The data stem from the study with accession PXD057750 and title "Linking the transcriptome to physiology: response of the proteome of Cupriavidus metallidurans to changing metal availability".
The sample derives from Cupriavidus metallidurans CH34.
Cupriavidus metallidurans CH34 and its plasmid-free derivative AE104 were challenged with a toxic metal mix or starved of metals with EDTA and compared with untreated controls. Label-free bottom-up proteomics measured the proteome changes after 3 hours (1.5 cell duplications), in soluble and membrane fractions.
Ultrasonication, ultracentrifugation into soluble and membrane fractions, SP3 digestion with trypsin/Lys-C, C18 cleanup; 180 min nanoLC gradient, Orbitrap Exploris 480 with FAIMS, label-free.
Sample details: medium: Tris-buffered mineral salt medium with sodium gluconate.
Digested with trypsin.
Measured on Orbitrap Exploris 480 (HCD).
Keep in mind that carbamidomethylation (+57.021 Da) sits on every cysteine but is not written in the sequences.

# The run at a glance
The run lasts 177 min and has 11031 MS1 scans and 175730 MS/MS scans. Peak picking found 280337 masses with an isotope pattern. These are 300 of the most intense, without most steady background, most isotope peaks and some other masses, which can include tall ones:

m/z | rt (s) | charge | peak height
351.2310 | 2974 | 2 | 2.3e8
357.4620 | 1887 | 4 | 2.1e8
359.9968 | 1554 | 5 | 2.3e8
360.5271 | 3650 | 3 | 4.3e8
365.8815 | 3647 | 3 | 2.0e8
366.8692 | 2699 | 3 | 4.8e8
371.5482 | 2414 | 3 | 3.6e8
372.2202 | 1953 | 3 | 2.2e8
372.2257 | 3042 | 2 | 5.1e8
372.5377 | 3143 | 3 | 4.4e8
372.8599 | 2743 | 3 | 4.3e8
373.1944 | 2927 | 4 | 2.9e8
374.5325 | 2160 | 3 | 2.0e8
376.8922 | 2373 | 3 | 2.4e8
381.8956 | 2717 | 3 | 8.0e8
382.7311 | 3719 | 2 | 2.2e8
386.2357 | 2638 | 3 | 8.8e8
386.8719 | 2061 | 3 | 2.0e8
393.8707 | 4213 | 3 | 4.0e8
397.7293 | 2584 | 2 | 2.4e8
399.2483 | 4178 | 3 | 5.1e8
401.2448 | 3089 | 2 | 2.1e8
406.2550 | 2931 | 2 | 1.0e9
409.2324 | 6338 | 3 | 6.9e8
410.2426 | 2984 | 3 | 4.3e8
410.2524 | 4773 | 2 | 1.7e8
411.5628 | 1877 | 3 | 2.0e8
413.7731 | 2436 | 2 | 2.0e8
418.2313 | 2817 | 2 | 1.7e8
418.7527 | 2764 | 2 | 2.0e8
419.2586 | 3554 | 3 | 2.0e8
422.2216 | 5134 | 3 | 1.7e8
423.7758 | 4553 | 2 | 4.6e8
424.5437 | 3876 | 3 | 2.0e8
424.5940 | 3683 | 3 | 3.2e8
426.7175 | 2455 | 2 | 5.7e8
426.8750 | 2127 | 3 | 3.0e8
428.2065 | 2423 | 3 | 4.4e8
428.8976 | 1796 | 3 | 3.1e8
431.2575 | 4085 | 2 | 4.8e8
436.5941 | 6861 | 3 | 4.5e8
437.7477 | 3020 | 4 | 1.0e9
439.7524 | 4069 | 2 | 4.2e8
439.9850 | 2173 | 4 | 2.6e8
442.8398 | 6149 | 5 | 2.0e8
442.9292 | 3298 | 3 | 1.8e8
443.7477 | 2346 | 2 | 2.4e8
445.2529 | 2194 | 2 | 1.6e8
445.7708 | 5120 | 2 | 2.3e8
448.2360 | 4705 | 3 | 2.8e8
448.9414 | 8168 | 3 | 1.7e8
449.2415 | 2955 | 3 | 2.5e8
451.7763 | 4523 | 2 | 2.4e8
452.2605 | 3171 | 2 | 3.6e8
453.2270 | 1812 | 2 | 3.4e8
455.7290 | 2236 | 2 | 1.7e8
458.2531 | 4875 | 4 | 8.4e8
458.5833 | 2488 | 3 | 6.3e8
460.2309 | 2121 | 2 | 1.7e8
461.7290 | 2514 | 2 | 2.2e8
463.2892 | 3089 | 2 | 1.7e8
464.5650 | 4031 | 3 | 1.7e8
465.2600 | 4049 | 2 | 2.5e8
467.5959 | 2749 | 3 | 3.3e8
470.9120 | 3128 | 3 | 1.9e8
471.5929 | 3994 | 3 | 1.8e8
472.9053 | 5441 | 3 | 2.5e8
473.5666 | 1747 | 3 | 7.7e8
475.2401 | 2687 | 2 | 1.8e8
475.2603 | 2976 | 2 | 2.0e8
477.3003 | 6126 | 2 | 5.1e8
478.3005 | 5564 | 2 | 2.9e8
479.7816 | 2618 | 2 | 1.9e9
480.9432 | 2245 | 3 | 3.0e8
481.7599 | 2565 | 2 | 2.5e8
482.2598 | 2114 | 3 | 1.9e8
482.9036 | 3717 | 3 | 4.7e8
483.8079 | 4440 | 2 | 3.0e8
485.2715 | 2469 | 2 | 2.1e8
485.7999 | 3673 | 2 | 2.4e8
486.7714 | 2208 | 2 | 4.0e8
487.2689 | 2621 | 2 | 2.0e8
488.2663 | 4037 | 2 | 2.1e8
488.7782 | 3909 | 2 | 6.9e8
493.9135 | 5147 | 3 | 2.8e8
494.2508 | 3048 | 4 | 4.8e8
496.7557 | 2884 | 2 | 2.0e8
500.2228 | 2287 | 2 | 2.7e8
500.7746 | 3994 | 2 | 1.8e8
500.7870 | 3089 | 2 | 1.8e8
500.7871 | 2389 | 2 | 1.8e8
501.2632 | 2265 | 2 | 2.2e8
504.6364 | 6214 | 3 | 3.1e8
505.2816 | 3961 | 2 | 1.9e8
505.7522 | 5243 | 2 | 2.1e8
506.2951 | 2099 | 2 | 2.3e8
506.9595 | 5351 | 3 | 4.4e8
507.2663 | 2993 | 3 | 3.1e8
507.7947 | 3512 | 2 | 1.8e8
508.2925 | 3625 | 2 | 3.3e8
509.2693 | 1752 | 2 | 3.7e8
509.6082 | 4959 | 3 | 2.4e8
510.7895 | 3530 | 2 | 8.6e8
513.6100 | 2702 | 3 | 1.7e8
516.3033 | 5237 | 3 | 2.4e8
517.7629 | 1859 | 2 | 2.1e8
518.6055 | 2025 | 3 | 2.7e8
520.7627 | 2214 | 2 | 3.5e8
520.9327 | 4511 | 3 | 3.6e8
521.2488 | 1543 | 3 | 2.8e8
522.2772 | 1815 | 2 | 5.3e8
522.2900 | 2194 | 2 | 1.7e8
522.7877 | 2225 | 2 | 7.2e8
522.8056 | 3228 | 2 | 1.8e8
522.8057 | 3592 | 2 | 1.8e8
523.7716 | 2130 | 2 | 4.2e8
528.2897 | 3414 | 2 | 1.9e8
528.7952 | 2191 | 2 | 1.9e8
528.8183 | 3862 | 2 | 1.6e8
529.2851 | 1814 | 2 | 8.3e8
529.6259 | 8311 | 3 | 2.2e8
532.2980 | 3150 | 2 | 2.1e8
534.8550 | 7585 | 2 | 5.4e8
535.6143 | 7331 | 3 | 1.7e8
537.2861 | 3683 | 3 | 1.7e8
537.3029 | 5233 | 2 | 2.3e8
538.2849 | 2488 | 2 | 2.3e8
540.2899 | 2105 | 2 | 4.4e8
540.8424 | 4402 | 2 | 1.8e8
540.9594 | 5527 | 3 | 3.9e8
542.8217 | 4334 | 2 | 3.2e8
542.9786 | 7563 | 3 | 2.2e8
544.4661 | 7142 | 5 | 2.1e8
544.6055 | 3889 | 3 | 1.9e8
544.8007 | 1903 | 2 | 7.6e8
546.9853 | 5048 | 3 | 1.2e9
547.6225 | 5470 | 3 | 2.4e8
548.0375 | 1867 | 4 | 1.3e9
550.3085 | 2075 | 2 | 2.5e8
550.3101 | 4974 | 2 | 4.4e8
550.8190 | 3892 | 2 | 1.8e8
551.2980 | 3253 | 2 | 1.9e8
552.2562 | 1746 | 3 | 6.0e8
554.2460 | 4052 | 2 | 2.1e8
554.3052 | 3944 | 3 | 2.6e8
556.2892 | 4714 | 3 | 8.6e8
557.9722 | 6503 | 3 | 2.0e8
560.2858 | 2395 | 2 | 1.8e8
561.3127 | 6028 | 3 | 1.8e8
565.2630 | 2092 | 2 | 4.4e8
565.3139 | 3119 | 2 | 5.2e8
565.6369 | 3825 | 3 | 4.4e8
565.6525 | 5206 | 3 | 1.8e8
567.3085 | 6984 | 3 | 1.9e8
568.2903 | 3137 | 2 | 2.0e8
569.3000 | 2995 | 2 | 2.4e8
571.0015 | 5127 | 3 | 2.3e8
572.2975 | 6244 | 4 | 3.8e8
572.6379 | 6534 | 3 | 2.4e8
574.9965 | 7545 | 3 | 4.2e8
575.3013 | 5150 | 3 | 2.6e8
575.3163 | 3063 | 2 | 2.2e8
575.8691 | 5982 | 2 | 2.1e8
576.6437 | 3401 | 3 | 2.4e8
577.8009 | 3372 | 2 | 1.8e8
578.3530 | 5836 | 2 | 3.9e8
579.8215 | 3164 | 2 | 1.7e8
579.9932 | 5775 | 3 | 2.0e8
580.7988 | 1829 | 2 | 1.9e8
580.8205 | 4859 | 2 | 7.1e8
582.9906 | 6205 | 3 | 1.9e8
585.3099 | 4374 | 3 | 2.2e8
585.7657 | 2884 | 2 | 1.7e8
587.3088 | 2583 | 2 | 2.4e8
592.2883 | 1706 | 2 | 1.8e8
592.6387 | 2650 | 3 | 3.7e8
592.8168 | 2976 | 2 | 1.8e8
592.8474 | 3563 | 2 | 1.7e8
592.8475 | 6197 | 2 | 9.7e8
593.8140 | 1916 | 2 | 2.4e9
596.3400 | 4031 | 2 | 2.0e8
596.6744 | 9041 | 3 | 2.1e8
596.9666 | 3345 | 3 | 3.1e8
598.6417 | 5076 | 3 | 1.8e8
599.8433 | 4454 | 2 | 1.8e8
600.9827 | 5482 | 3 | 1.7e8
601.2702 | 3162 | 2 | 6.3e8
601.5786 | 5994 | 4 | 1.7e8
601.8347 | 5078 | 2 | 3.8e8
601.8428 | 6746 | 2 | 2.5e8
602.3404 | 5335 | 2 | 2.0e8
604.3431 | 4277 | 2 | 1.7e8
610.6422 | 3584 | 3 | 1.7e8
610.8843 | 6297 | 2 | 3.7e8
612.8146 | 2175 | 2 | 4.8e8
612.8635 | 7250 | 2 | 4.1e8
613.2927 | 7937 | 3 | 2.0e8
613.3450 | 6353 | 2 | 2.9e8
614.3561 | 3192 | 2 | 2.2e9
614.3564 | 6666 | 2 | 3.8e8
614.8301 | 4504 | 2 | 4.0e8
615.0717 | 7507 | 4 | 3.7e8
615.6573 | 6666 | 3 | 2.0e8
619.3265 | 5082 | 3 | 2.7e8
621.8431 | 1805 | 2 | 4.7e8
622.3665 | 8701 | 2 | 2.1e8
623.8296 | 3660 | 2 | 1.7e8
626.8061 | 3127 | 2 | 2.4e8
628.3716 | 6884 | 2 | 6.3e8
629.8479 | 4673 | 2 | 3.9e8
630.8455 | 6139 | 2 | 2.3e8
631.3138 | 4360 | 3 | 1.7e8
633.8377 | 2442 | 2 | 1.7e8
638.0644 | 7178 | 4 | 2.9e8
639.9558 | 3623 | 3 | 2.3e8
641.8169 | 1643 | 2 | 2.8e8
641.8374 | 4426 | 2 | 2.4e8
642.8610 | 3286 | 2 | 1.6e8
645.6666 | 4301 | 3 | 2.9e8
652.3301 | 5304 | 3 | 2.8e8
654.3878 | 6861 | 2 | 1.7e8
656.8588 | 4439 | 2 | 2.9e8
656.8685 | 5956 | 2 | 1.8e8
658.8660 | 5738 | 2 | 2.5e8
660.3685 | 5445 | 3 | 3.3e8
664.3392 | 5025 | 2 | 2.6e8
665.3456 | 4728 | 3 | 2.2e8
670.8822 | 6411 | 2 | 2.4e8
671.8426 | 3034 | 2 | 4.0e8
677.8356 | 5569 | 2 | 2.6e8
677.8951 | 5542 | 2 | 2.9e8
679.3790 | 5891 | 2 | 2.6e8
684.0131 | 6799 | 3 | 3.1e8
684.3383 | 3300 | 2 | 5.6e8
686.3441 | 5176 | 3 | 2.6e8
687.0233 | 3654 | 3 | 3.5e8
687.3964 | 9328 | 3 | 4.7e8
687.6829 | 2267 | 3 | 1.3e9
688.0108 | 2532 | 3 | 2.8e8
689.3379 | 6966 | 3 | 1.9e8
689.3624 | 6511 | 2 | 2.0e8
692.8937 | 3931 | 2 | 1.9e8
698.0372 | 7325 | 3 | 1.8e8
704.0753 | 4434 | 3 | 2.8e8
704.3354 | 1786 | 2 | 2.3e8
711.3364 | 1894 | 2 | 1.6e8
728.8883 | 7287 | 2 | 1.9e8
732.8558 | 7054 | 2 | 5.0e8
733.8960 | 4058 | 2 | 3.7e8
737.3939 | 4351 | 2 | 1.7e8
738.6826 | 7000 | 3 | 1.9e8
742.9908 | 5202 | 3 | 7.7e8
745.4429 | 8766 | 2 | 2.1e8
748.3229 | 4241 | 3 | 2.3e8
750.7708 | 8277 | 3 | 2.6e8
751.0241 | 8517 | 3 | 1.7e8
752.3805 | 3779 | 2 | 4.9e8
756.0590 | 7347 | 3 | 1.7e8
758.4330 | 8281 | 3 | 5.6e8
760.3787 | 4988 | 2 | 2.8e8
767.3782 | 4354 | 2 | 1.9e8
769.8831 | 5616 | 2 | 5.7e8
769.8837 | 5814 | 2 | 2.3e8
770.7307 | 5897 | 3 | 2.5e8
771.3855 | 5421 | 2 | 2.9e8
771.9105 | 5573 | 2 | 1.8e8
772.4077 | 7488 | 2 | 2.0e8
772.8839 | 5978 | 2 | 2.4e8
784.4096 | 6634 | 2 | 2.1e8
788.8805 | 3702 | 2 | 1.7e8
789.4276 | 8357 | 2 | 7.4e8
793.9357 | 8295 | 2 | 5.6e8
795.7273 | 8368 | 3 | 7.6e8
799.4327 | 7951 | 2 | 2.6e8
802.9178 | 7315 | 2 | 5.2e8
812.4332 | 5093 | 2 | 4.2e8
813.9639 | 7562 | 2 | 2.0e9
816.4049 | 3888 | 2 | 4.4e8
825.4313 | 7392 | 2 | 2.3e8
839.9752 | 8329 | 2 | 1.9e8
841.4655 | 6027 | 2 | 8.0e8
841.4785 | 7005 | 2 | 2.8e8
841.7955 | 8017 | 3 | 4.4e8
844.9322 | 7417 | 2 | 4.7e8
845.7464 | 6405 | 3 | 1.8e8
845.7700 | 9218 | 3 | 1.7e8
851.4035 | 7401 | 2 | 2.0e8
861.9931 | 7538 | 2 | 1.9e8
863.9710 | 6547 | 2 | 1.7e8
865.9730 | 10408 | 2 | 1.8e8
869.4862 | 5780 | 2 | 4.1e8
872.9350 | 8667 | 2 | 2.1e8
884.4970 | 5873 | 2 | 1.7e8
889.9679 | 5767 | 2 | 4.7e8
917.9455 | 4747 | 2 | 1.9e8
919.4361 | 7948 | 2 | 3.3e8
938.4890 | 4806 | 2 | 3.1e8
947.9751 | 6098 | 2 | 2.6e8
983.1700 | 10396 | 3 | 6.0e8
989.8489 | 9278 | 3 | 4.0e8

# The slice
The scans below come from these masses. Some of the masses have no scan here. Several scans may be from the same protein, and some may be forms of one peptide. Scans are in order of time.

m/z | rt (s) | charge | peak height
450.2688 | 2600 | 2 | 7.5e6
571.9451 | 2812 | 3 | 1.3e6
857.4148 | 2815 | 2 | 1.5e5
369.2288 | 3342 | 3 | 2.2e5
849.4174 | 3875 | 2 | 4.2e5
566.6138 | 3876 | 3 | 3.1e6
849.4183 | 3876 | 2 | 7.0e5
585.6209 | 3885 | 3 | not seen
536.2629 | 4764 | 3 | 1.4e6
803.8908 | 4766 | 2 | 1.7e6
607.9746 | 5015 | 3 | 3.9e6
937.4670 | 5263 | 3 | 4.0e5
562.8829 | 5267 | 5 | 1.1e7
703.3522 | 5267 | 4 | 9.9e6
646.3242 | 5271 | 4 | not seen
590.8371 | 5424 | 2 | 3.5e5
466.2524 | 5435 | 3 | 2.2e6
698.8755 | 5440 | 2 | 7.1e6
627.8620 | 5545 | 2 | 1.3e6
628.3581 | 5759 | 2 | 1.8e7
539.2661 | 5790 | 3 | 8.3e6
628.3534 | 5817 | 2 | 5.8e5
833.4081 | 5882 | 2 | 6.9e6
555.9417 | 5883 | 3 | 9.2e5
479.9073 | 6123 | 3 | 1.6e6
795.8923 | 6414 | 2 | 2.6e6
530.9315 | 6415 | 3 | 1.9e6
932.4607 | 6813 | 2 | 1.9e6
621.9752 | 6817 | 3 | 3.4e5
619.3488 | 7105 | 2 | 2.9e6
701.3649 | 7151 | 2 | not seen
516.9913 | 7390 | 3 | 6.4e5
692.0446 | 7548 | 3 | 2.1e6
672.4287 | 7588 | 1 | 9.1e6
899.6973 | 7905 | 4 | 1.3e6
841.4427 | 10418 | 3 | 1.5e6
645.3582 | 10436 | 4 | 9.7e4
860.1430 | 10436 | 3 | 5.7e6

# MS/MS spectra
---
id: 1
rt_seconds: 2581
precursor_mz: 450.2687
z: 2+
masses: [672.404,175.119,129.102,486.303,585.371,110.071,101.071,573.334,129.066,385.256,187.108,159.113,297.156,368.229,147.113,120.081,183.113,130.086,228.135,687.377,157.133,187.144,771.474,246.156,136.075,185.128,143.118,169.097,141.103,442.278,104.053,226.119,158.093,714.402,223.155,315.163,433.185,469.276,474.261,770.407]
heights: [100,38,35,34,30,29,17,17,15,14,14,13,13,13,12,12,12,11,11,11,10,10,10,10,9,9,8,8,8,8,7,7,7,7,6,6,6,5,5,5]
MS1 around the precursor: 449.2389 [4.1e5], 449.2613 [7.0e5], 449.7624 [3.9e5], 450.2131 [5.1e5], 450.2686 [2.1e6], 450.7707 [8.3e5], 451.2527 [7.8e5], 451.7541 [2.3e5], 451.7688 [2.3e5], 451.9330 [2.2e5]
Sequences that fit:
* GAVSVTPLR (0.99)
Assigned peaks: 175.12 y1, 385.26 y3, 486.30 y4, 585.37 y5, 672.40 y6, 771.47 y7, 129.07 b2, 228.14 b3, 315.16 b4, 158.09 y1-17, 368.23 y3-17, 469.28 y4-17, 297.16 b4-18, 101.07 a2, 159.11 int. VS-28, 169.10 int. VS-18, 187.11 int. VS

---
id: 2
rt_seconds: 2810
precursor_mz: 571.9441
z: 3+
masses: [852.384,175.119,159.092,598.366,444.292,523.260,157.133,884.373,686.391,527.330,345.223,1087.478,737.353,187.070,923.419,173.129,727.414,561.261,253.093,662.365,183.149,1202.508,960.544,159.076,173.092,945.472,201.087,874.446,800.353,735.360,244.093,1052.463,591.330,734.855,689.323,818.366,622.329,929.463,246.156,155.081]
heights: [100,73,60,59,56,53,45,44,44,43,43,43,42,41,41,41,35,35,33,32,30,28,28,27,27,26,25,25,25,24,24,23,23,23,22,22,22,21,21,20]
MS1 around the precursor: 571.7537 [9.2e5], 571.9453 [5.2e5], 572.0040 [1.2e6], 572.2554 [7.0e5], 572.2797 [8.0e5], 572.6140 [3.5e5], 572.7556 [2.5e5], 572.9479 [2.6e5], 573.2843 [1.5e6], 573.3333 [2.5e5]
Sequences that fit:
* GPRPDVDDAEAM(ox)VVAR (0.99)
Assigned peaks: 175.12 y1, 246.16 y2, 345.22 y3, 444.29 y4, 591.33 y5, 662.37 y6, 155.08 b2, 523.26 b5, 622.33 b6, 737.35 b7, 852.38 b8, 923.42 b9, 1052.46 b10, 527.33 y5-64, 598.37 y6-64, 727.41 y7-64

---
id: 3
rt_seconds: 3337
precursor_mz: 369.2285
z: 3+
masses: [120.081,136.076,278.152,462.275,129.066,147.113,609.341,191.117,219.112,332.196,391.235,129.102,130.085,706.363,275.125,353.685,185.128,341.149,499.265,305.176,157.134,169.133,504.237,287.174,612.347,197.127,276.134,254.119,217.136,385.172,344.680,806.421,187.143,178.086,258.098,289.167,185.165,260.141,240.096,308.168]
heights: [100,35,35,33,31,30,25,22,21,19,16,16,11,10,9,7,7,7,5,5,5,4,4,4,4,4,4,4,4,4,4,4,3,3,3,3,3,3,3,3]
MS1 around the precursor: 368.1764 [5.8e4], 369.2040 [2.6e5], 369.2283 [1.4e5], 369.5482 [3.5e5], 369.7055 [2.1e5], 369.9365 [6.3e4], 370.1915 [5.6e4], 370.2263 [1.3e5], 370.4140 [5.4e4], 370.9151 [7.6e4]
Sequences that fit: unidentified

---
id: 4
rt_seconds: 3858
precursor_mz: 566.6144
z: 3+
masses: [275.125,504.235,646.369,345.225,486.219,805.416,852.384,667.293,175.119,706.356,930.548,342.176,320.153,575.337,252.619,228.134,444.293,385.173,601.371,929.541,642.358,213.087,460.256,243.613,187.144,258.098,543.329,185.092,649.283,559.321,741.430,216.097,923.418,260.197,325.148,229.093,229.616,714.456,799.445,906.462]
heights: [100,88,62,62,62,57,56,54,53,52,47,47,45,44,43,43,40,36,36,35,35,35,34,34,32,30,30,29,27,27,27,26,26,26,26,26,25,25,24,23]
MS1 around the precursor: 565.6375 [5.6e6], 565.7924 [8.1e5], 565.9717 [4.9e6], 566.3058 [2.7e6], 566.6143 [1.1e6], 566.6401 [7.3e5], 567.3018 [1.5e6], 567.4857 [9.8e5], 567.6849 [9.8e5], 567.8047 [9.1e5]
Compared with scan 2, this peptide measures about 15.99 Da lighter. Recurring here: scan 2's b8, b9, y1, y3 and y4. Moved by the same mass: that scan's y5 to 575.34, y6 to 646.37.
Sequences that fit:
* GPRPDVDDAEAMVVAR (0.90)
Assigned peaks: 175.12 y1, 345.23 y3, 444.29 y4, 575.34 y5, 646.37 y6, 852.38 b8, 923.42 b9

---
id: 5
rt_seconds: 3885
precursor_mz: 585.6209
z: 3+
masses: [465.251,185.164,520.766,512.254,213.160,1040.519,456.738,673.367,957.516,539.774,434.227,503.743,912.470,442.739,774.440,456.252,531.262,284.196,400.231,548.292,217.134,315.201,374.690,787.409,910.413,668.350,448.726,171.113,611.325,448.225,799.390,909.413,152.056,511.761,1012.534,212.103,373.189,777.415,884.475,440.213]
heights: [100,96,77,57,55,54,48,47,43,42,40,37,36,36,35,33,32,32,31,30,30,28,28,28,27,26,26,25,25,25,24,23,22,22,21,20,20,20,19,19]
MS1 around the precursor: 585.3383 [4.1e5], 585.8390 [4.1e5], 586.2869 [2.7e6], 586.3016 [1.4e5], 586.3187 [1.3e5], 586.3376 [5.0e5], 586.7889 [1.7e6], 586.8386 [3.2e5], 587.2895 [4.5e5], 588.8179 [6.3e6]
Sequences that fit: none found

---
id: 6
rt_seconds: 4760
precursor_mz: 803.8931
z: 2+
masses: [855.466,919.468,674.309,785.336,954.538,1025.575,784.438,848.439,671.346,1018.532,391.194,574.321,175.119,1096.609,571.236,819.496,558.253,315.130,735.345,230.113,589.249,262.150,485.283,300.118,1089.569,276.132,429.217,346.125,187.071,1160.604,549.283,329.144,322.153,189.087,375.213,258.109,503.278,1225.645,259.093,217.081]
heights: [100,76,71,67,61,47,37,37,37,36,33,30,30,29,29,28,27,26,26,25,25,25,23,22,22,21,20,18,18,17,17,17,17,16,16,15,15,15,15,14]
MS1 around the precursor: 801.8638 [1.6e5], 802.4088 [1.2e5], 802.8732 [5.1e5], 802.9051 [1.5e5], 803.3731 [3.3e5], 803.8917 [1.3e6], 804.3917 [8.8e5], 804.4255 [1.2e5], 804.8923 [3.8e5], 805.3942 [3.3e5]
Sequences that fit:
* TSEEAAVALADNLM(ox)R (0.99)
Assigned peaks: 175.12 y1, 322.15 y2, 549.28 y4, 735.35 y6, 848.44 y7, 919.47 y8, 1018.53 y9, 1089.57 y10, 1160.60 y11, 189.09 b2, 589.25 b6, 485.28 y4-64, 671.35 y6-64, 855.47 y8-64, 954.54 y9-64, 1025.58 y10-64, 1096.61 y11-64, 300.12 b3-18, 571.24 b6-18, 346.13 int. SEE

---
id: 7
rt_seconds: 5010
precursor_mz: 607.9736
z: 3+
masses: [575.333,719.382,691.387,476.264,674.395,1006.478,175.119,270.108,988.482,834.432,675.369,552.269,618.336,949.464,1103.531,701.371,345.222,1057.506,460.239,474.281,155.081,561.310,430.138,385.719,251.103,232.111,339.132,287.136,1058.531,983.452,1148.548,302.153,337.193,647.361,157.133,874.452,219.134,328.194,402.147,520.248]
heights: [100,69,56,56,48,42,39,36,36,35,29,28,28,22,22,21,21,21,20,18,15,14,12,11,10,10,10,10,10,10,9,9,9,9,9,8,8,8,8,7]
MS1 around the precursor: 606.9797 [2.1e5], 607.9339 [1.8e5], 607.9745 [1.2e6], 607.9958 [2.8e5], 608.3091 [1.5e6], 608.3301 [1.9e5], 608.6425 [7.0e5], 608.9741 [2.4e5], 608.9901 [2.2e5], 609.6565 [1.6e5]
Sequences that fit:
* RFGISGTPGDCVVMAVR (0.99)
Assigned peaks: 175.12 y1, 345.22 y3, 476.26 y4, 575.33 y5, 674.40 y6, 834.43 y7, 949.46 y8, 1006.48 y9, 1103.53 y10, 552.27 y10^2, 474.28 b4, 561.31 b5, 618.34 b6, 719.38 b7, 988.48 b10, 328.19 y3-17, 701.37 b7-18, 691.39 a7, 155.08 int. PG, 270.11 int. PGD, 302.15 int. VMA, 430.14 int. PGDC

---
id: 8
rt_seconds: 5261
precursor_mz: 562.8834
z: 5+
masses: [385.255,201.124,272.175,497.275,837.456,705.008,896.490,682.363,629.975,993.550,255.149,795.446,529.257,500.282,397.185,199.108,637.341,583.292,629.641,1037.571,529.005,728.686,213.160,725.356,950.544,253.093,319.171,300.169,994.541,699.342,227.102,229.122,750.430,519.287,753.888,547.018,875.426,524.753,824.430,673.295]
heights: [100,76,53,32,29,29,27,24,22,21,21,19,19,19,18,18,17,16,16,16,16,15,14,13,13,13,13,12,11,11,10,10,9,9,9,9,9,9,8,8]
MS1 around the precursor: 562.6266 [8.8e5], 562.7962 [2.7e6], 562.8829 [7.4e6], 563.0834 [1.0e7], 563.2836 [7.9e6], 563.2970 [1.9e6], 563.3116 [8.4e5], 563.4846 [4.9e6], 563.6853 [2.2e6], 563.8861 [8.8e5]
Sequences that fit:
* EVWIVAPEHDQSGTSHSISLHDPLR (0.99)
Assigned peaks: 385.26 y3, 500.28 y4, 637.34 y5, 319.17 y5^2, 750.43 y6, 837.46 y7, 950.54 y8, 1037.57 y9, 519.29 y9^2, 753.89 y14^2, 875.43 y16^2, 629.64 y17^3, 705.01 y19^3, 728.69 y20^3, 229.12 b2, 795.45 b7, 725.36 b20^3, 397.19 b3-18, 201.12 a2, 199.11 int. PE-28, 213.16 int. IV, 227.10 int. PE, 253.09 int. HD, 272.18 int. WI-28, 300.17 int. WI, 629.98 y17^3 iso1
Probably mixed in: MPTLVAMAYK (2+), giving 583.29 y5, 682.36 y6, 896.49 y8, 993.55 y9

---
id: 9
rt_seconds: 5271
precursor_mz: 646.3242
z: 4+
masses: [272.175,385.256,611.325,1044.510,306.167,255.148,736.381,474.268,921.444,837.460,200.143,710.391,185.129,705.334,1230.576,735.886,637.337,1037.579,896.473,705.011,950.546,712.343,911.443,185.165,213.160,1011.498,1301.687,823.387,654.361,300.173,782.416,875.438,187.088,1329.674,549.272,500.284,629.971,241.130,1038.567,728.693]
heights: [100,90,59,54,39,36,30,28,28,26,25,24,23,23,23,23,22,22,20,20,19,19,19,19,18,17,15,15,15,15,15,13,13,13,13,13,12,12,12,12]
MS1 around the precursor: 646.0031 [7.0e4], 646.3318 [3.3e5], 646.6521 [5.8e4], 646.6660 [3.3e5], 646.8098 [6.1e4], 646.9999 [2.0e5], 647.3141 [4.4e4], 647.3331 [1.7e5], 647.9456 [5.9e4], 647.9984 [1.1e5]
Compared with scan 8, this peptide measures about 228.11 Da lighter. Recurring here: that scan's y4, y5, y7, y8, y9, y16^2, y19^3 and y20^3.
Sequences that fit:
* WIVAPEHDQSGTSHSISLHDPLR (0.90)
Assigned peaks: 385.26 y3, 500.28 y4, 637.34 y5, 837.46 y7, 950.55 y8, 1037.58 y9, 875.44 y16^2, 705.01 y19^3, 728.69 y20^3, 300.17 b2, 272.18 a2

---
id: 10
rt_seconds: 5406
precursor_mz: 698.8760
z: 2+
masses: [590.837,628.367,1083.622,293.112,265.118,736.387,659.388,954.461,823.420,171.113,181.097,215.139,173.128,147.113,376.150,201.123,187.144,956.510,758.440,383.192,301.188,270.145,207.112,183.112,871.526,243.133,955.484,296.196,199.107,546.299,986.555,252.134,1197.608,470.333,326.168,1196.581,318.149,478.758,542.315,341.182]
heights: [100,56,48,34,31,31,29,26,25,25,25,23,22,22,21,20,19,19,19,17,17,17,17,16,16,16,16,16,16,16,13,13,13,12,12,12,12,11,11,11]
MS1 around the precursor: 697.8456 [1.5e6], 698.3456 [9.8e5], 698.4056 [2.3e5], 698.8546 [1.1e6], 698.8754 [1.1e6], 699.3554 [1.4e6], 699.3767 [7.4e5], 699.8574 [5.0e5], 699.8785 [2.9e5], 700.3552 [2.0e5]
Sequences that fit:
* DTPPDLVLSGINR (0.99)
Assigned peaks: 546.30 y5, 659.39 y6, 758.44 y7, 871.53 y8, 986.56 y9, 1083.62 y10, 542.32 y10^2, 590.84 y11^2, 326.17 int. PDL
Probably mixed in: VTLEMSPYDLTK (2+), giving 147.11 y1, 201.12 b2, 736.39 y6, 823.42 y7, 954.46 y8, 1196.58 y10

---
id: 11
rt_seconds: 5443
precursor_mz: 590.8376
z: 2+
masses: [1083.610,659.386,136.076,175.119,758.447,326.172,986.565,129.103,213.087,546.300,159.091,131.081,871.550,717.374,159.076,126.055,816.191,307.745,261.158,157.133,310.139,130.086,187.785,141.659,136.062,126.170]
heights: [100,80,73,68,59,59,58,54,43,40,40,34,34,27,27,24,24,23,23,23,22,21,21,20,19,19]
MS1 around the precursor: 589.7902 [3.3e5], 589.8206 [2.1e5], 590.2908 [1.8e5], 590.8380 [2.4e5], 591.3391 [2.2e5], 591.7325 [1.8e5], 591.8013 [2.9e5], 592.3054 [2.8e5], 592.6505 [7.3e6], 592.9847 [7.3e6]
Against scan 10, this peptide measures about 216.08 Da lighter. Recurring here: scan 10's y5, y6, y7, y9 and y10.
Sequences that fit:
* PPDLVLSGINR (0.99)
Assigned peaks: 175.12 y1, 546.30 y5, 659.39 y6, 758.45 y7, 871.55 y8, 986.57 y9, 1083.61 y10, 310.14 b3, 213.09 int. PD, 326.17 int. PDL

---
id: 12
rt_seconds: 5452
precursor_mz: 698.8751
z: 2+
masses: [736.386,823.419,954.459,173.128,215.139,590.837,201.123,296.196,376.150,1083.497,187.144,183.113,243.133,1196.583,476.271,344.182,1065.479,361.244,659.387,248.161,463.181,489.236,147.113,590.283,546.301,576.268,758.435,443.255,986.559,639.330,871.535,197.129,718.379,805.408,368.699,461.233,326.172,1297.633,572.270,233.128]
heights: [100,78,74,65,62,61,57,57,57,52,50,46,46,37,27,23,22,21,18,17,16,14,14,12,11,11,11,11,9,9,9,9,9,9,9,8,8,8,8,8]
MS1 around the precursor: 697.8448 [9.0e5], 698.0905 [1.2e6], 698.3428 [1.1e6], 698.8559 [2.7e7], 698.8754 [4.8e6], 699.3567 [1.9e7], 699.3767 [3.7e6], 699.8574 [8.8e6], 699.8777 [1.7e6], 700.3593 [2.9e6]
Same precursor as scan 10. Shared peaks include that scan's y5, y6, y8, y9 and y11^2.
Sequences that fit:
* DTPPDLVLSGINR (0.90)
Assigned peaks: 546.30 y5, 659.39 y6, 871.54 y8, 986.56 y9, 590.84 y11^2
Probably mixed in: VTLEMSPYDLTK (2+), giving 147.11 y1, 201.12 b2, 248.16 y2, 361.24 y3, 476.27 y4, 639.33 y5, 736.39 y6, 823.42 y7, 954.46 y8, 1083.50 y9, 1196.58 y10, 1297.63 y11

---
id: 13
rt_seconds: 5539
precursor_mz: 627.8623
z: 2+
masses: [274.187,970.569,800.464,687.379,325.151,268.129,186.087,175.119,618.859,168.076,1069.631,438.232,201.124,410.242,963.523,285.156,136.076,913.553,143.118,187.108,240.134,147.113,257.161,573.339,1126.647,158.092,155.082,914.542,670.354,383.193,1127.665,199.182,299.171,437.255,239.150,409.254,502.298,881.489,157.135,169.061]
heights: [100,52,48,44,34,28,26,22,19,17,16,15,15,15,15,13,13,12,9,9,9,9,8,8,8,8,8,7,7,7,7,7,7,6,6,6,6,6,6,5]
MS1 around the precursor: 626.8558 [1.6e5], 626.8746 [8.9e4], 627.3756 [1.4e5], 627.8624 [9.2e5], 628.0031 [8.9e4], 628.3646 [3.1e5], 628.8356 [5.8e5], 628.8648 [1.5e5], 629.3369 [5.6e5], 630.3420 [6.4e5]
Sequences that fit:
* QGVGLINAIDVR (0.99)
Assigned peaks: 175.12 y1, 274.19 y2, 502.30 y4, 573.34 y5, 687.38 y6, 800.46 y7, 913.55 y8, 970.57 y9, 1069.63 y10, 1126.65 y11, 186.09 b2, 285.16 b3, 670.35 y6-17, 168.08 b2-18, 169.06 b2-17, 268.13 b3-17, 325.15 b4-17, 437.26 b5-18, 438.23 b5-17, 963.52 b10-18, 158.09 a2, 257.16 a3, 618.86 parent-18^2, 299.17 int. INA

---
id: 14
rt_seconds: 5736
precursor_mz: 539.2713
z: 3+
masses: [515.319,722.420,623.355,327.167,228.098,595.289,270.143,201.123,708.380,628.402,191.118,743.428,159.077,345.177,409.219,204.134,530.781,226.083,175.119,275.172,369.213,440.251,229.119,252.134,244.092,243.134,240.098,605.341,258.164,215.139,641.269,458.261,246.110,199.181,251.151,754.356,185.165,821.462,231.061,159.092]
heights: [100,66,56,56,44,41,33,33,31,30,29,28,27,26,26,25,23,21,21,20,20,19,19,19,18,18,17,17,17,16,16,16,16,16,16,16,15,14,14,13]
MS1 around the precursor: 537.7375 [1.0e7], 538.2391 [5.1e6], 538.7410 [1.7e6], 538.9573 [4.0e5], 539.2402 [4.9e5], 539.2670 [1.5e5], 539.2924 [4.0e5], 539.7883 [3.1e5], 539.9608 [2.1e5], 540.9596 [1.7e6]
Sequences that fit: no peptide assigned

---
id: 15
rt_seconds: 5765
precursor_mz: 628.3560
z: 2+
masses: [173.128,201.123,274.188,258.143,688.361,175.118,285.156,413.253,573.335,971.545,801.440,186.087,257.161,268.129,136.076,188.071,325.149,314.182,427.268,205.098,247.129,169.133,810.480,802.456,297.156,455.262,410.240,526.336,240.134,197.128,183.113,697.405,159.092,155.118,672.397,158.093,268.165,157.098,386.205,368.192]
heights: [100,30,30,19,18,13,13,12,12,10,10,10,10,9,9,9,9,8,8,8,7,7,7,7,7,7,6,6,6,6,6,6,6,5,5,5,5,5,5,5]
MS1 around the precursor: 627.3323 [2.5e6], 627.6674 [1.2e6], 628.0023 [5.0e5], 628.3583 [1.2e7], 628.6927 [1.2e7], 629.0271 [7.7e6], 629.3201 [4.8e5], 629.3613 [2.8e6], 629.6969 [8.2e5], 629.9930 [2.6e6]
Against scan 13, this peptide measures about 0.99 Da heavier. Recurring here: scan 13's b2, b3, y1, y2 and y5. Shifted by that mass: that scan's y6 to 688.36, y7 to 801.44, y9 to 971.55.
Sequences that fit:
* QGVGLIN(deam)AIDVR (0.99)
Assigned peaks: 175.12 y1, 274.19 y2, 573.34 y5, 688.36 y6, 801.44 y7, 971.55 y9, 186.09 b2, 285.16 b3, 455.26 b5, 268.13 b3-17, 325.15 b4-17, 158.09 a2, 257.16 a3, 427.27 a5

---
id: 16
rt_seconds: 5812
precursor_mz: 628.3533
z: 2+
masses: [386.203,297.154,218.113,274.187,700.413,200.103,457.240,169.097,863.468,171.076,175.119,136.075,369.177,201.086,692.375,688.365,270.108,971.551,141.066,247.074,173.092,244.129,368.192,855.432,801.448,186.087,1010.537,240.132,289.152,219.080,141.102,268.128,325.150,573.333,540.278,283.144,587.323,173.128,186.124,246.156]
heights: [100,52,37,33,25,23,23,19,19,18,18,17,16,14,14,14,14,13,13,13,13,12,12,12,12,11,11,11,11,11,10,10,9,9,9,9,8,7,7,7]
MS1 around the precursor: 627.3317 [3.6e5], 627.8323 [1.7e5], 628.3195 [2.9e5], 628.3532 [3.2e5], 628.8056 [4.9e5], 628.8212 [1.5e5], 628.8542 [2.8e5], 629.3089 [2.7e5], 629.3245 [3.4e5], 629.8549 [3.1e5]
Same precursor as scan 15. The peaks in common include scan 15's b2, y1, y2, y5, y6, y7 and y9.
Sequences that fit:
* QGVGLIN(deam)AIDVR (0.99)
Assigned peaks: 175.12 y1, 274.19 y2, 573.33 y5, 688.37 y6, 801.45 y7, 971.55 y9, 186.09 b2, 268.13 b3-17, 325.15 b4-17

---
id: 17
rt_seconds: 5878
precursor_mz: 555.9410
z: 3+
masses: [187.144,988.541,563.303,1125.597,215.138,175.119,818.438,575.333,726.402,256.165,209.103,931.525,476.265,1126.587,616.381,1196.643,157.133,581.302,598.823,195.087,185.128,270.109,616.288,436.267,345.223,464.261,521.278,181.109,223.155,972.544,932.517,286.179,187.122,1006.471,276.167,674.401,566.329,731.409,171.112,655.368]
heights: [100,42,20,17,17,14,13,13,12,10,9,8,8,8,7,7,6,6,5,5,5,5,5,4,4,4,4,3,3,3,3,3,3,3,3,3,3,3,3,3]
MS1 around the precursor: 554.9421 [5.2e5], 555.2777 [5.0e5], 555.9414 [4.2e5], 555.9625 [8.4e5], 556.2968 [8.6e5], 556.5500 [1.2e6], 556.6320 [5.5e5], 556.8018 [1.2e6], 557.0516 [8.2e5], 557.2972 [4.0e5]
Against scan 7, the neutral mass is about 156.10 Da lighter. The peaks in common include scan 7's y1, y3, y4, y5, y6 and y9.
Sequences that fit:
* FGISGTPGDCVVMAVR (0.90)
Assigned peaks: 175.12 y1, 345.22 y3, 476.27 y4, 575.33 y5, 674.40 y6, 1006.47 y9
Probably mixed in: TLAAIAHGLSDNLITR (3+), giving 215.14 b2, 276.17 y2, 818.44 y7, 931.53 y8, 988.54 y9, 1125.60 y10, 1196.64 y11

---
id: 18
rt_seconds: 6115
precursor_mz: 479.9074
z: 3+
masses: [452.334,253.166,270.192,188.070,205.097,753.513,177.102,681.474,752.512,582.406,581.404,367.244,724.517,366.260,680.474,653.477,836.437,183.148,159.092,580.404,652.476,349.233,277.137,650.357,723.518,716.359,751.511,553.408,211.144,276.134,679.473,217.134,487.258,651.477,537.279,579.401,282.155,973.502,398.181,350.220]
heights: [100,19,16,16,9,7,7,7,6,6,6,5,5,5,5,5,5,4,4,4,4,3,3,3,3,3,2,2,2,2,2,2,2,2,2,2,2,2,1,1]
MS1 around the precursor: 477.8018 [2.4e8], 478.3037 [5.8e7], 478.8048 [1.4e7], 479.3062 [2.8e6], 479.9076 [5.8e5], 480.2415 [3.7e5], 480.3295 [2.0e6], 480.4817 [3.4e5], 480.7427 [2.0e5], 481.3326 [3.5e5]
Sequences that fit:
* GFPYHWLQFSR (0.90)
Assigned peaks: 537.28 y4, 650.36 y5, 836.44 y6, 973.50 y7, 487.26 y7^2, 205.10 b2, 177.10 a2, 159.09 W immonium

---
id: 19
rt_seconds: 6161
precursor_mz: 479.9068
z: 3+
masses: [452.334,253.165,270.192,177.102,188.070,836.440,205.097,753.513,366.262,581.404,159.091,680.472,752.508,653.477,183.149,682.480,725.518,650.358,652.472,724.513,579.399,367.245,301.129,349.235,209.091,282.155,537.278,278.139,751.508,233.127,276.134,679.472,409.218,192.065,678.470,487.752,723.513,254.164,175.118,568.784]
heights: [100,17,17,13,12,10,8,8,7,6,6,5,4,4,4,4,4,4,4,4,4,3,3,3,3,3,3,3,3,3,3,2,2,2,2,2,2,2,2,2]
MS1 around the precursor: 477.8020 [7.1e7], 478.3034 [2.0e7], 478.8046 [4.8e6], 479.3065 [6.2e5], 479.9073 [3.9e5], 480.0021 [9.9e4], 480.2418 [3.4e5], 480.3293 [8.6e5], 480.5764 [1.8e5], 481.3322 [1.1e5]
Same precursor as scan 18. The peaks in common include that scan's b2, y4, y5 and y6.
Sequences that fit:
* GFPYHWLQFSR (0.99)
Assigned peaks: 175.12 y1, 409.22 y3, 537.28 y4, 650.36 y5, 836.44 y6, 568.78 y8^2, 205.10 b2, 177.10 a2, 159.09 W immonium

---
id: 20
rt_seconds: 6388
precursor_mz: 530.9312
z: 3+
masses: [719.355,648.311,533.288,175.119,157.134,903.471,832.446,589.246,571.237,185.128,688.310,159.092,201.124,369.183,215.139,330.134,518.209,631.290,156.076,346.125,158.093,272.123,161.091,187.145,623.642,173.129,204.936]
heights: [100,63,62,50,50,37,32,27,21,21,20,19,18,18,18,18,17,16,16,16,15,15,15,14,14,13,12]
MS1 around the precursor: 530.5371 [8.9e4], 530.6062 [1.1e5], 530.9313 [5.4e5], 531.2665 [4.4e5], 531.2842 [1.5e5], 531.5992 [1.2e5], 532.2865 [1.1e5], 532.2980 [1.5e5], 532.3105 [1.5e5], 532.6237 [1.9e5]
Against scan 6, the neutral mass is about 16.00 Da lighter. Recurring here: scan 6's b6 and y1. Moved by the same mass: that scan's y4 to 533.29, y6 to 719.36, y7 to 832.45, y8 to 903.47.
Sequences that fit:
* TSEEAAVALADNLMR (0.99)
Assigned peaks: 175.12 y1, 533.29 y4, 648.31 y5, 719.36 y6, 832.45 y7, 903.47 y8, 518.21 b5, 589.25 b6, 688.31 b7, 158.09 y1-17, 631.29 y5-17, 571.24 b6-18, 161.09 a2, 157.13 int. AL-28, 185.13 int. AL, 272.12 int. EAA, 346.13 int. SEE

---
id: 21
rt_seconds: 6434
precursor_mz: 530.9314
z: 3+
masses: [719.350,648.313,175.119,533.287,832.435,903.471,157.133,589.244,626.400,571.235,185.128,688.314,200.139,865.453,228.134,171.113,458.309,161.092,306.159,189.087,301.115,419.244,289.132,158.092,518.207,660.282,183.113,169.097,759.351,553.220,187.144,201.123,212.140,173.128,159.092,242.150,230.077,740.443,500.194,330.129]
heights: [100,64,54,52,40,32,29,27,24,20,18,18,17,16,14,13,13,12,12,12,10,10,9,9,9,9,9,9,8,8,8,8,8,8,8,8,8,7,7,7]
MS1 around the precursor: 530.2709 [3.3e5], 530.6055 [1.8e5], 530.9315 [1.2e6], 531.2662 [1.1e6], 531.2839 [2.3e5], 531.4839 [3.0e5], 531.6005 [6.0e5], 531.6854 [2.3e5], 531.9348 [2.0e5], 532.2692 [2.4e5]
The same precursor as scan 20. Shared peaks include that scan's b6, b7, y1, y4, y5, y6, y7 and y8.
Sequences that fit:
* TSEEAAVALADNLMR (0.99)
Assigned peaks: 175.12 y1, 306.16 y2, 419.24 y3, 533.29 y4, 648.31 y5, 719.35 y6, 832.44 y7, 903.47 y8, 189.09 b2, 518.21 b5, 589.24 b6, 688.31 b7, 759.35 b8, 158.09 y1-17, 289.13 y2-17, 500.19 b5-18, 571.24 b6-18, 161.09 a2, 157.13 int. AL-28, 171.11 int. AV, 185.13 int. AL, 200.14 int. NL-28, 228.13 int. NL, 230.08 int. DN, 242.15 int. AAV, 301.12 int. ADN, 330.13 int. EEA

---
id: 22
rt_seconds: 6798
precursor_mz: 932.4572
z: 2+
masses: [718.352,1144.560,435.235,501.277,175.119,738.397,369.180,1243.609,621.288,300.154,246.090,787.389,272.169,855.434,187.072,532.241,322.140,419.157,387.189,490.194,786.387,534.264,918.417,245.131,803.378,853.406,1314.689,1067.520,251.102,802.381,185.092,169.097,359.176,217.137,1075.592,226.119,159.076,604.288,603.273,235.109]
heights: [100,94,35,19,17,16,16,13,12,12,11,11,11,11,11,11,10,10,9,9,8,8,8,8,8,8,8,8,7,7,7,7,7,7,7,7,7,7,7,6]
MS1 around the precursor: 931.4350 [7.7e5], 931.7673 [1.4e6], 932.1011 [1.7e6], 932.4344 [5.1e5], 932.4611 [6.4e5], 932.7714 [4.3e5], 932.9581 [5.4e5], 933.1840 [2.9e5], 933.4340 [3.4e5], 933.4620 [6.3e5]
Sequences that fit:
* DALSYAVPTLDPADYPR (0.99)
Assigned peaks: 175.12 y1, 272.17 y2, 435.24 y3, 718.35 y6, 1144.56 y10, 1314.69 y12, 187.07 b2, 300.15 b3, 387.19 b4, 621.29 b6, 1243.61 b12, 369.18 b4-18, 532.24 b5-18, 603.27 b6-18, 159.08 a2, 169.10 int. PA, 235.11 int. YA, 251.10 int. SY, 322.14 int. SYA

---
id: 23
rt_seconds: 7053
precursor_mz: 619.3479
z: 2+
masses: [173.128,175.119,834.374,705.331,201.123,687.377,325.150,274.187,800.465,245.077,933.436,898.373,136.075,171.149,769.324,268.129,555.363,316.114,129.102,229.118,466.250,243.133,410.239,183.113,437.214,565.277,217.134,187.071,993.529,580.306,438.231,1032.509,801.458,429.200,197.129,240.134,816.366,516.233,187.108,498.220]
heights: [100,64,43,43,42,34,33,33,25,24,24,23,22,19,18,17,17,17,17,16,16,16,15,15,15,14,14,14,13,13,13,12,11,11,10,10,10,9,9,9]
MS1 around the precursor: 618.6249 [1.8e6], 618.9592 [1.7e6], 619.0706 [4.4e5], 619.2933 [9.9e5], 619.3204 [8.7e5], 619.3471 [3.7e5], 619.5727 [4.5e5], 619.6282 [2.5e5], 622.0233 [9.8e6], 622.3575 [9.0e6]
Compared with scan 13, the neutral mass is about 17.03 Da lighter. Shared peaks include that scan's y1, y2, y6 and y7. Shifted by that mass: that scan's b3 to 268.13.
Sequences that fit:
* (pyro)-QGVGLINAIDVR (0.99)
Assigned peaks: 175.12 y1, 274.19 y2, 687.38 y6, 800.47 y7, 268.13 b3, 325.15 b4, 438.23 b5, 240.13 a3, 410.24 a5

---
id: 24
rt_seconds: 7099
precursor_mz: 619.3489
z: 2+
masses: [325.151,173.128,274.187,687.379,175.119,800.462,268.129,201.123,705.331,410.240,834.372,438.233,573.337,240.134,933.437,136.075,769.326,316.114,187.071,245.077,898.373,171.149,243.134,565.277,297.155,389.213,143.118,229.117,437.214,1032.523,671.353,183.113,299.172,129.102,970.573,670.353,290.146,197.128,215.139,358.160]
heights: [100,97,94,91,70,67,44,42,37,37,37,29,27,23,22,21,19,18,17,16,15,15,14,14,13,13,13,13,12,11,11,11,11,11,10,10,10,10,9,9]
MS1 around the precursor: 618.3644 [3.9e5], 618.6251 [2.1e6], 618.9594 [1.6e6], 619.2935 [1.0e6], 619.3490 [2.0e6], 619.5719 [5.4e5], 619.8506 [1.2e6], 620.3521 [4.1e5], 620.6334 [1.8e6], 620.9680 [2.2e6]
Same precursor as scan 23. Shared peaks include that scan's b3, b4, b5, y1, y2, y6 and y7.
Sequences that fit:
* (pyro)-QGVGLINAIDVR (0.99)
Assigned peaks: 175.12 y1, 274.19 y2, 389.21 y3, 573.34 y5, 687.38 y6, 800.46 y7, 970.57 y9, 268.13 b3, 325.15 b4, 438.23 b5, 670.35 y6-17, 240.13 a3, 297.16 a4, 410.24 a5, 201.12 int. ID-28, 229.12 int. ID, 299.17 int. INA

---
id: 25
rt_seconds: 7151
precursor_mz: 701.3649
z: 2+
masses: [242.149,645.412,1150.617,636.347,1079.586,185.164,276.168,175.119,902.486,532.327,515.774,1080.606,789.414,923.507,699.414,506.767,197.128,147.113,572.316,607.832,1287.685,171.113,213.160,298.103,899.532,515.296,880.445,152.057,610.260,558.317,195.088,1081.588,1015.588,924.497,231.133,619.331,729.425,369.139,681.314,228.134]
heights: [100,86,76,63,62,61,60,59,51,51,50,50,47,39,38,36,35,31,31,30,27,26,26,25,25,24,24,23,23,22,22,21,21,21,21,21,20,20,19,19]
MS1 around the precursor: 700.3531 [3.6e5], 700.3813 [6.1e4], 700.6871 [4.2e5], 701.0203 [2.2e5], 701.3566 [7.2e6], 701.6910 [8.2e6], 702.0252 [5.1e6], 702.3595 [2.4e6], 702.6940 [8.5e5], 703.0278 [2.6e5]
Sequences that fit:
* EADALLDVLADTR (0.90)
Assigned peaks: 175.12 y1, 276.17 y2, 789.41 y7, 902.49 y8, 1015.59 y9, 298.10 b3-18, 369.14 b4-18
Probably mixed in: AGLVGADGATHAGVYDIPFLR (3+), giving 242.15 b3, 532.33 y4, 645.41 y5, 923.51 y7, 1079.59 y9, 1287.69 y11

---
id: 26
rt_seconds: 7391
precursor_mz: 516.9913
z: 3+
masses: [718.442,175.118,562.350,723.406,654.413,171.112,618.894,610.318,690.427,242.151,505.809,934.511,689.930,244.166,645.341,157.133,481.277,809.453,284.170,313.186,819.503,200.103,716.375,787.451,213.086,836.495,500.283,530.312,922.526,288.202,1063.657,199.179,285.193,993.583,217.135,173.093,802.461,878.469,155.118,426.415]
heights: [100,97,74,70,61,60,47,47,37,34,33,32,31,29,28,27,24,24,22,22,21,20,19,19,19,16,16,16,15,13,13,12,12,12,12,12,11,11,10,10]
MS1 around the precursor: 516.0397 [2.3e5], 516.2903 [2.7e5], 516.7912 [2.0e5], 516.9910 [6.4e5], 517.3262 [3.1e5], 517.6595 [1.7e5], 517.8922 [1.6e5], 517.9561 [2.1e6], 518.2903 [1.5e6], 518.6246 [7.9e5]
Sequences that fit:
* LGAALLALGLRPLDR (0.99)
Assigned peaks: 175.12 y1, 500.28 y4, 505.81 y9^2, 562.35 y10^2, 618.89 y11^2, 654.41 y12^2, 689.93 y13^2, 718.44 y14^2, 171.11 b2, 242.15 b3, 313.19 b4, 809.45 y7-17, 993.58 y9-17, 285.19 a4, 200.10 int. GAA, 690.43 y13^2 iso1

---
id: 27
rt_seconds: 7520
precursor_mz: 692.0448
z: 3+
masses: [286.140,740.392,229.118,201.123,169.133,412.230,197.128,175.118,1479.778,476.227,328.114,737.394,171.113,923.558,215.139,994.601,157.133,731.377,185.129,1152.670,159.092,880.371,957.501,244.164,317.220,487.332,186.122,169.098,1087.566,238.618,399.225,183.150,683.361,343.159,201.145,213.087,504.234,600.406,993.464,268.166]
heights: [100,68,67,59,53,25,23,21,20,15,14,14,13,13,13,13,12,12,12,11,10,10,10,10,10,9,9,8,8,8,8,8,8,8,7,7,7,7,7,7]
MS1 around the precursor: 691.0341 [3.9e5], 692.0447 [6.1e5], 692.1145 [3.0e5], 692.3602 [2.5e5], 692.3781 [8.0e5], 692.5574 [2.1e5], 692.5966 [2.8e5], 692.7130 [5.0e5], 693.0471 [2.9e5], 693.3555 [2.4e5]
Sequences that fit:
* DLGLPVPDDSAASHVIGLGLK (0.99)
Assigned peaks: 317.22 y3, 244.16 y5^2, 600.41 y6, 923.56 y9, 994.60 y10, 1152.67 y12, 1479.78 y15, 740.39 y15^2, 229.12 b2, 286.14 b3, 399.23 b4, 201.12 a2, 169.13 int. PV-28, 171.11 int. LG, 197.13 int. PV, 213.09 int. PD, 268.17 int. GLP, 328.11 int. PDD

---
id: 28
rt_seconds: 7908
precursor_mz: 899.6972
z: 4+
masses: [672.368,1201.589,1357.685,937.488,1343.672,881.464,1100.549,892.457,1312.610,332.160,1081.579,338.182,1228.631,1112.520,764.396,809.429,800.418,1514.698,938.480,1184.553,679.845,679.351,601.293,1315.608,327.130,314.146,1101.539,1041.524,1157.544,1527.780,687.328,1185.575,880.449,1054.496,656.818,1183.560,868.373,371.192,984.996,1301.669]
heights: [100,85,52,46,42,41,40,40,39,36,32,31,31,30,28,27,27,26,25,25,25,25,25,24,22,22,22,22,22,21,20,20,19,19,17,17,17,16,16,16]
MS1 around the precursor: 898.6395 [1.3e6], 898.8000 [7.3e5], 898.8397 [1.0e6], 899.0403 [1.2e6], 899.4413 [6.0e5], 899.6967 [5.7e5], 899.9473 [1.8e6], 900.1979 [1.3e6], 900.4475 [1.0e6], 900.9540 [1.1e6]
Sequences that fit:
* TVMIGDTTHDLQMAINAGAQGLGVTYGAHPAESLR (0.90)
Assigned peaks: 672.37 y6, 809.43 y7, 880.45 y8, 937.49 y9, 1100.55 y10, 1201.59 y11, 601.29 y11^2, 1357.69 y13, 679.35 y13^2, 1527.78 y15, 764.40 y15^2, 892.46 y18^2, 985.00 y20^2, 1041.52 y21^2, 332.16 b3, 1184.55 b11, 1312.61 b12, 656.82 b12^2, 1514.70 b14, 1054.50 b21-18^2, 314.15 int. NAGA

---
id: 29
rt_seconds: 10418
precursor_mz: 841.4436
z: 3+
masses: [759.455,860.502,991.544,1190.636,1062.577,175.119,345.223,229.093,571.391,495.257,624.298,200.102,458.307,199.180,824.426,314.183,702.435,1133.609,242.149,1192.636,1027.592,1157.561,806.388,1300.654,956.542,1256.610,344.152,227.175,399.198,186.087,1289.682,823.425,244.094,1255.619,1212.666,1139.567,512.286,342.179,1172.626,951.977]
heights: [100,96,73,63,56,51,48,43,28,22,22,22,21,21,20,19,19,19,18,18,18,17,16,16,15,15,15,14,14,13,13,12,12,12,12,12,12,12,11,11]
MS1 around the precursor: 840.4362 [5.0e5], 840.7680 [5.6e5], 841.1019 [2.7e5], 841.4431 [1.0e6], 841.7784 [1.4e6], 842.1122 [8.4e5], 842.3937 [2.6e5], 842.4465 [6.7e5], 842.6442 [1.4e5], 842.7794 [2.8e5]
Sequences that fit:
* GGNLGLETVFSGTVGAAMTGMLLGIR (0.99)
Assigned peaks: 175.12 y1, 345.22 y3, 458.31 y4, 571.39 y5, 702.44 y6, 759.46 y7, 860.50 y8, 991.54 y9, 1062.58 y10, 1133.61 y11, 1190.64 y12, 229.09 b3, 342.18 b4, 399.20 b5, 512.29 b6, 1172.63 y12-18, 495.26 b6-17, 624.30 b7-17, 823.43 b9-18, 824.43 b9-17, 314.18 a4, 199.18 int. LL-28, 200.10 int. GAA, 227.18 int. LL

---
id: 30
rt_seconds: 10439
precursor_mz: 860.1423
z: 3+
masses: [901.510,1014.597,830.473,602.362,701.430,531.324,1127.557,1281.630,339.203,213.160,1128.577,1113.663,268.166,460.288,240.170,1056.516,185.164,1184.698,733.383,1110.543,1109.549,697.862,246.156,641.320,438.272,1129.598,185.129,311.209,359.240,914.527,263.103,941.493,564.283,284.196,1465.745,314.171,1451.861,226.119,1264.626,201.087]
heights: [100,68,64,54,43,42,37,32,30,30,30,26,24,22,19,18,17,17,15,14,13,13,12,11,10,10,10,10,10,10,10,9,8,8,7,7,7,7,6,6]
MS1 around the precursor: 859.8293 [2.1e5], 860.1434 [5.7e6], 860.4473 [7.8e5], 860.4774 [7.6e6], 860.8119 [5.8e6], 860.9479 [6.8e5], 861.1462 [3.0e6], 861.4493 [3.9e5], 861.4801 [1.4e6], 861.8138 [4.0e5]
Sequences that fit:
* VLLTNDDGIDAPGLAVLAEVAATIAR (0.99)
Assigned peaks: 246.16 y2, 359.24 y3, 460.29 y4, 531.32 y5, 602.36 y6, 701.43 y7, 830.47 y8, 901.51 y9, 1014.60 y10, 1113.66 y11, 1184.70 y12, 1451.86 y15, 213.16 b2, 941.49 b9, 1056.52 b10, 1127.56 b11, 1281.63 b13, 1465.75 b15, 1109.55 b11-18, 185.16 a2, 185.13 int. LA, 201.09 int. AE, 226.12 int. APG, 268.17 int. PGL, 284.20 int. LAV, 314.17 int. LAE, 339.20 int. APGL, 438.27 int. PGLAV

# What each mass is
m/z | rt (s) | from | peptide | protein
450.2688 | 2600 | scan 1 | GAVSVTPLR | surE
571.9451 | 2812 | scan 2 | GPRPDVDDAEAM(ox)VVAR | surE
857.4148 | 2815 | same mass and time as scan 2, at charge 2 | GPRPDVDDAEAM(ox)VVAR | surE
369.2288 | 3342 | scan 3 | no label | -
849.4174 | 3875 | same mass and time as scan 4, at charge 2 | GPRPDVDDAEAMVVAR | surE
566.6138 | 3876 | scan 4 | GPRPDVDDAEAMVVAR | surE
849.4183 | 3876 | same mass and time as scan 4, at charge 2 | GPRPDVDDAEAMVVAR | surE
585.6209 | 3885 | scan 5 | no label | -
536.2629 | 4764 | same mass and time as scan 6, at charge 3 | TSEEAAVALADNLM(ox)R | surE
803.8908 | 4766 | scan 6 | TSEEAAVALADNLM(ox)R | surE
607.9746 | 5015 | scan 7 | RFGISGTPGDCVVMAVR | surE
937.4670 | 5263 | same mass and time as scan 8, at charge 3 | EVWIVAPEHDQSGTSHSISLHDPLR | surE
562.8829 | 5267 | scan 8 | EVWIVAPEHDQSGTSHSISLHDPLR | surE
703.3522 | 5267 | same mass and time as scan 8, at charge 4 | EVWIVAPEHDQSGTSHSISLHDPLR | surE
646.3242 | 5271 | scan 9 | WIVAPEHDQSGTSHSISLHDPLR | surE
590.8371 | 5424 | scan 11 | PPDLVLSGINR | surE
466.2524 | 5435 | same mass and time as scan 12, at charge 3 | DTPPDLVLSGINR | surE
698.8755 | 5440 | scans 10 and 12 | DTPPDLVLSGINR | surE
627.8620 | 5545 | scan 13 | QGVGLINAIDVR | surE
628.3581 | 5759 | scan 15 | QGVGLIN(deam)AIDVR | surE
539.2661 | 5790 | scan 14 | no label | -
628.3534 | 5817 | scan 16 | QGVGLIN(deam)AIDVR | surE
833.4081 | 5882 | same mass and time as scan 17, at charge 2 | FGISGTPGDCVVMAVR | surE
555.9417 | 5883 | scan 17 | FGISGTPGDCVVMAVR | surE
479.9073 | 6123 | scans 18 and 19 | GFPYHWLQFSR | surE
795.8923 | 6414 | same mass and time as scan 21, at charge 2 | TSEEAAVALADNLMR | surE
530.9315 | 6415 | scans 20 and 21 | TSEEAAVALADNLMR | surE
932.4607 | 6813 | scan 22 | DALSYAVPTLDPADYPR | gph
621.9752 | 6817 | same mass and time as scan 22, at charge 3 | DALSYAVPTLDPADYPR | gph
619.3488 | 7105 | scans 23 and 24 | (pyro)-QGVGLINAIDVR | surE
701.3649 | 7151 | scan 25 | EADALLDVLADTR | rlpB
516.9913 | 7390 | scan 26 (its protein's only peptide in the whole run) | LGAALLALGLRPLDR | entE (rests on one peptide)
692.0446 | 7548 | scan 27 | DLGLPVPDDSAASHVIGLGLK | gph
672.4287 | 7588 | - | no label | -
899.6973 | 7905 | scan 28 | TVMIGDTTHDLQMAINAGAQGLGVTYGAHPAESLR | gph
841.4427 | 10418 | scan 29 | GGNLGLETVFSGTVGAAMTGMLLGIR | surE
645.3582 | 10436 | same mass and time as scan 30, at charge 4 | VLLTNDDGIDAPGLAVLAEVAATIAR | surE
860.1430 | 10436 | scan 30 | VLLTNDDGIDAPGLAVLAEVAATIAR | surE

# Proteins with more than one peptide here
- Scans 1, 2, 4, 6, 7, 8, 9, 10, 11, 12, 13, 15, 16, 17, 18, 19, 20, 21, 23, 24, 29 and 30: 13 peptides of 5'-nucleotidase SurE (surE, Q1LG39). These scans cover residues 9-59, 67-83, 88-126, 187-198, 205-240 and 244-258 of its 259 residues.
- Scans 22, 27 and 28: 3 peptides of Phosphoglycolate phosphatase (gph, Q1LKL1). These scans cover residues 34-71 and 163-197 of its 219 residues.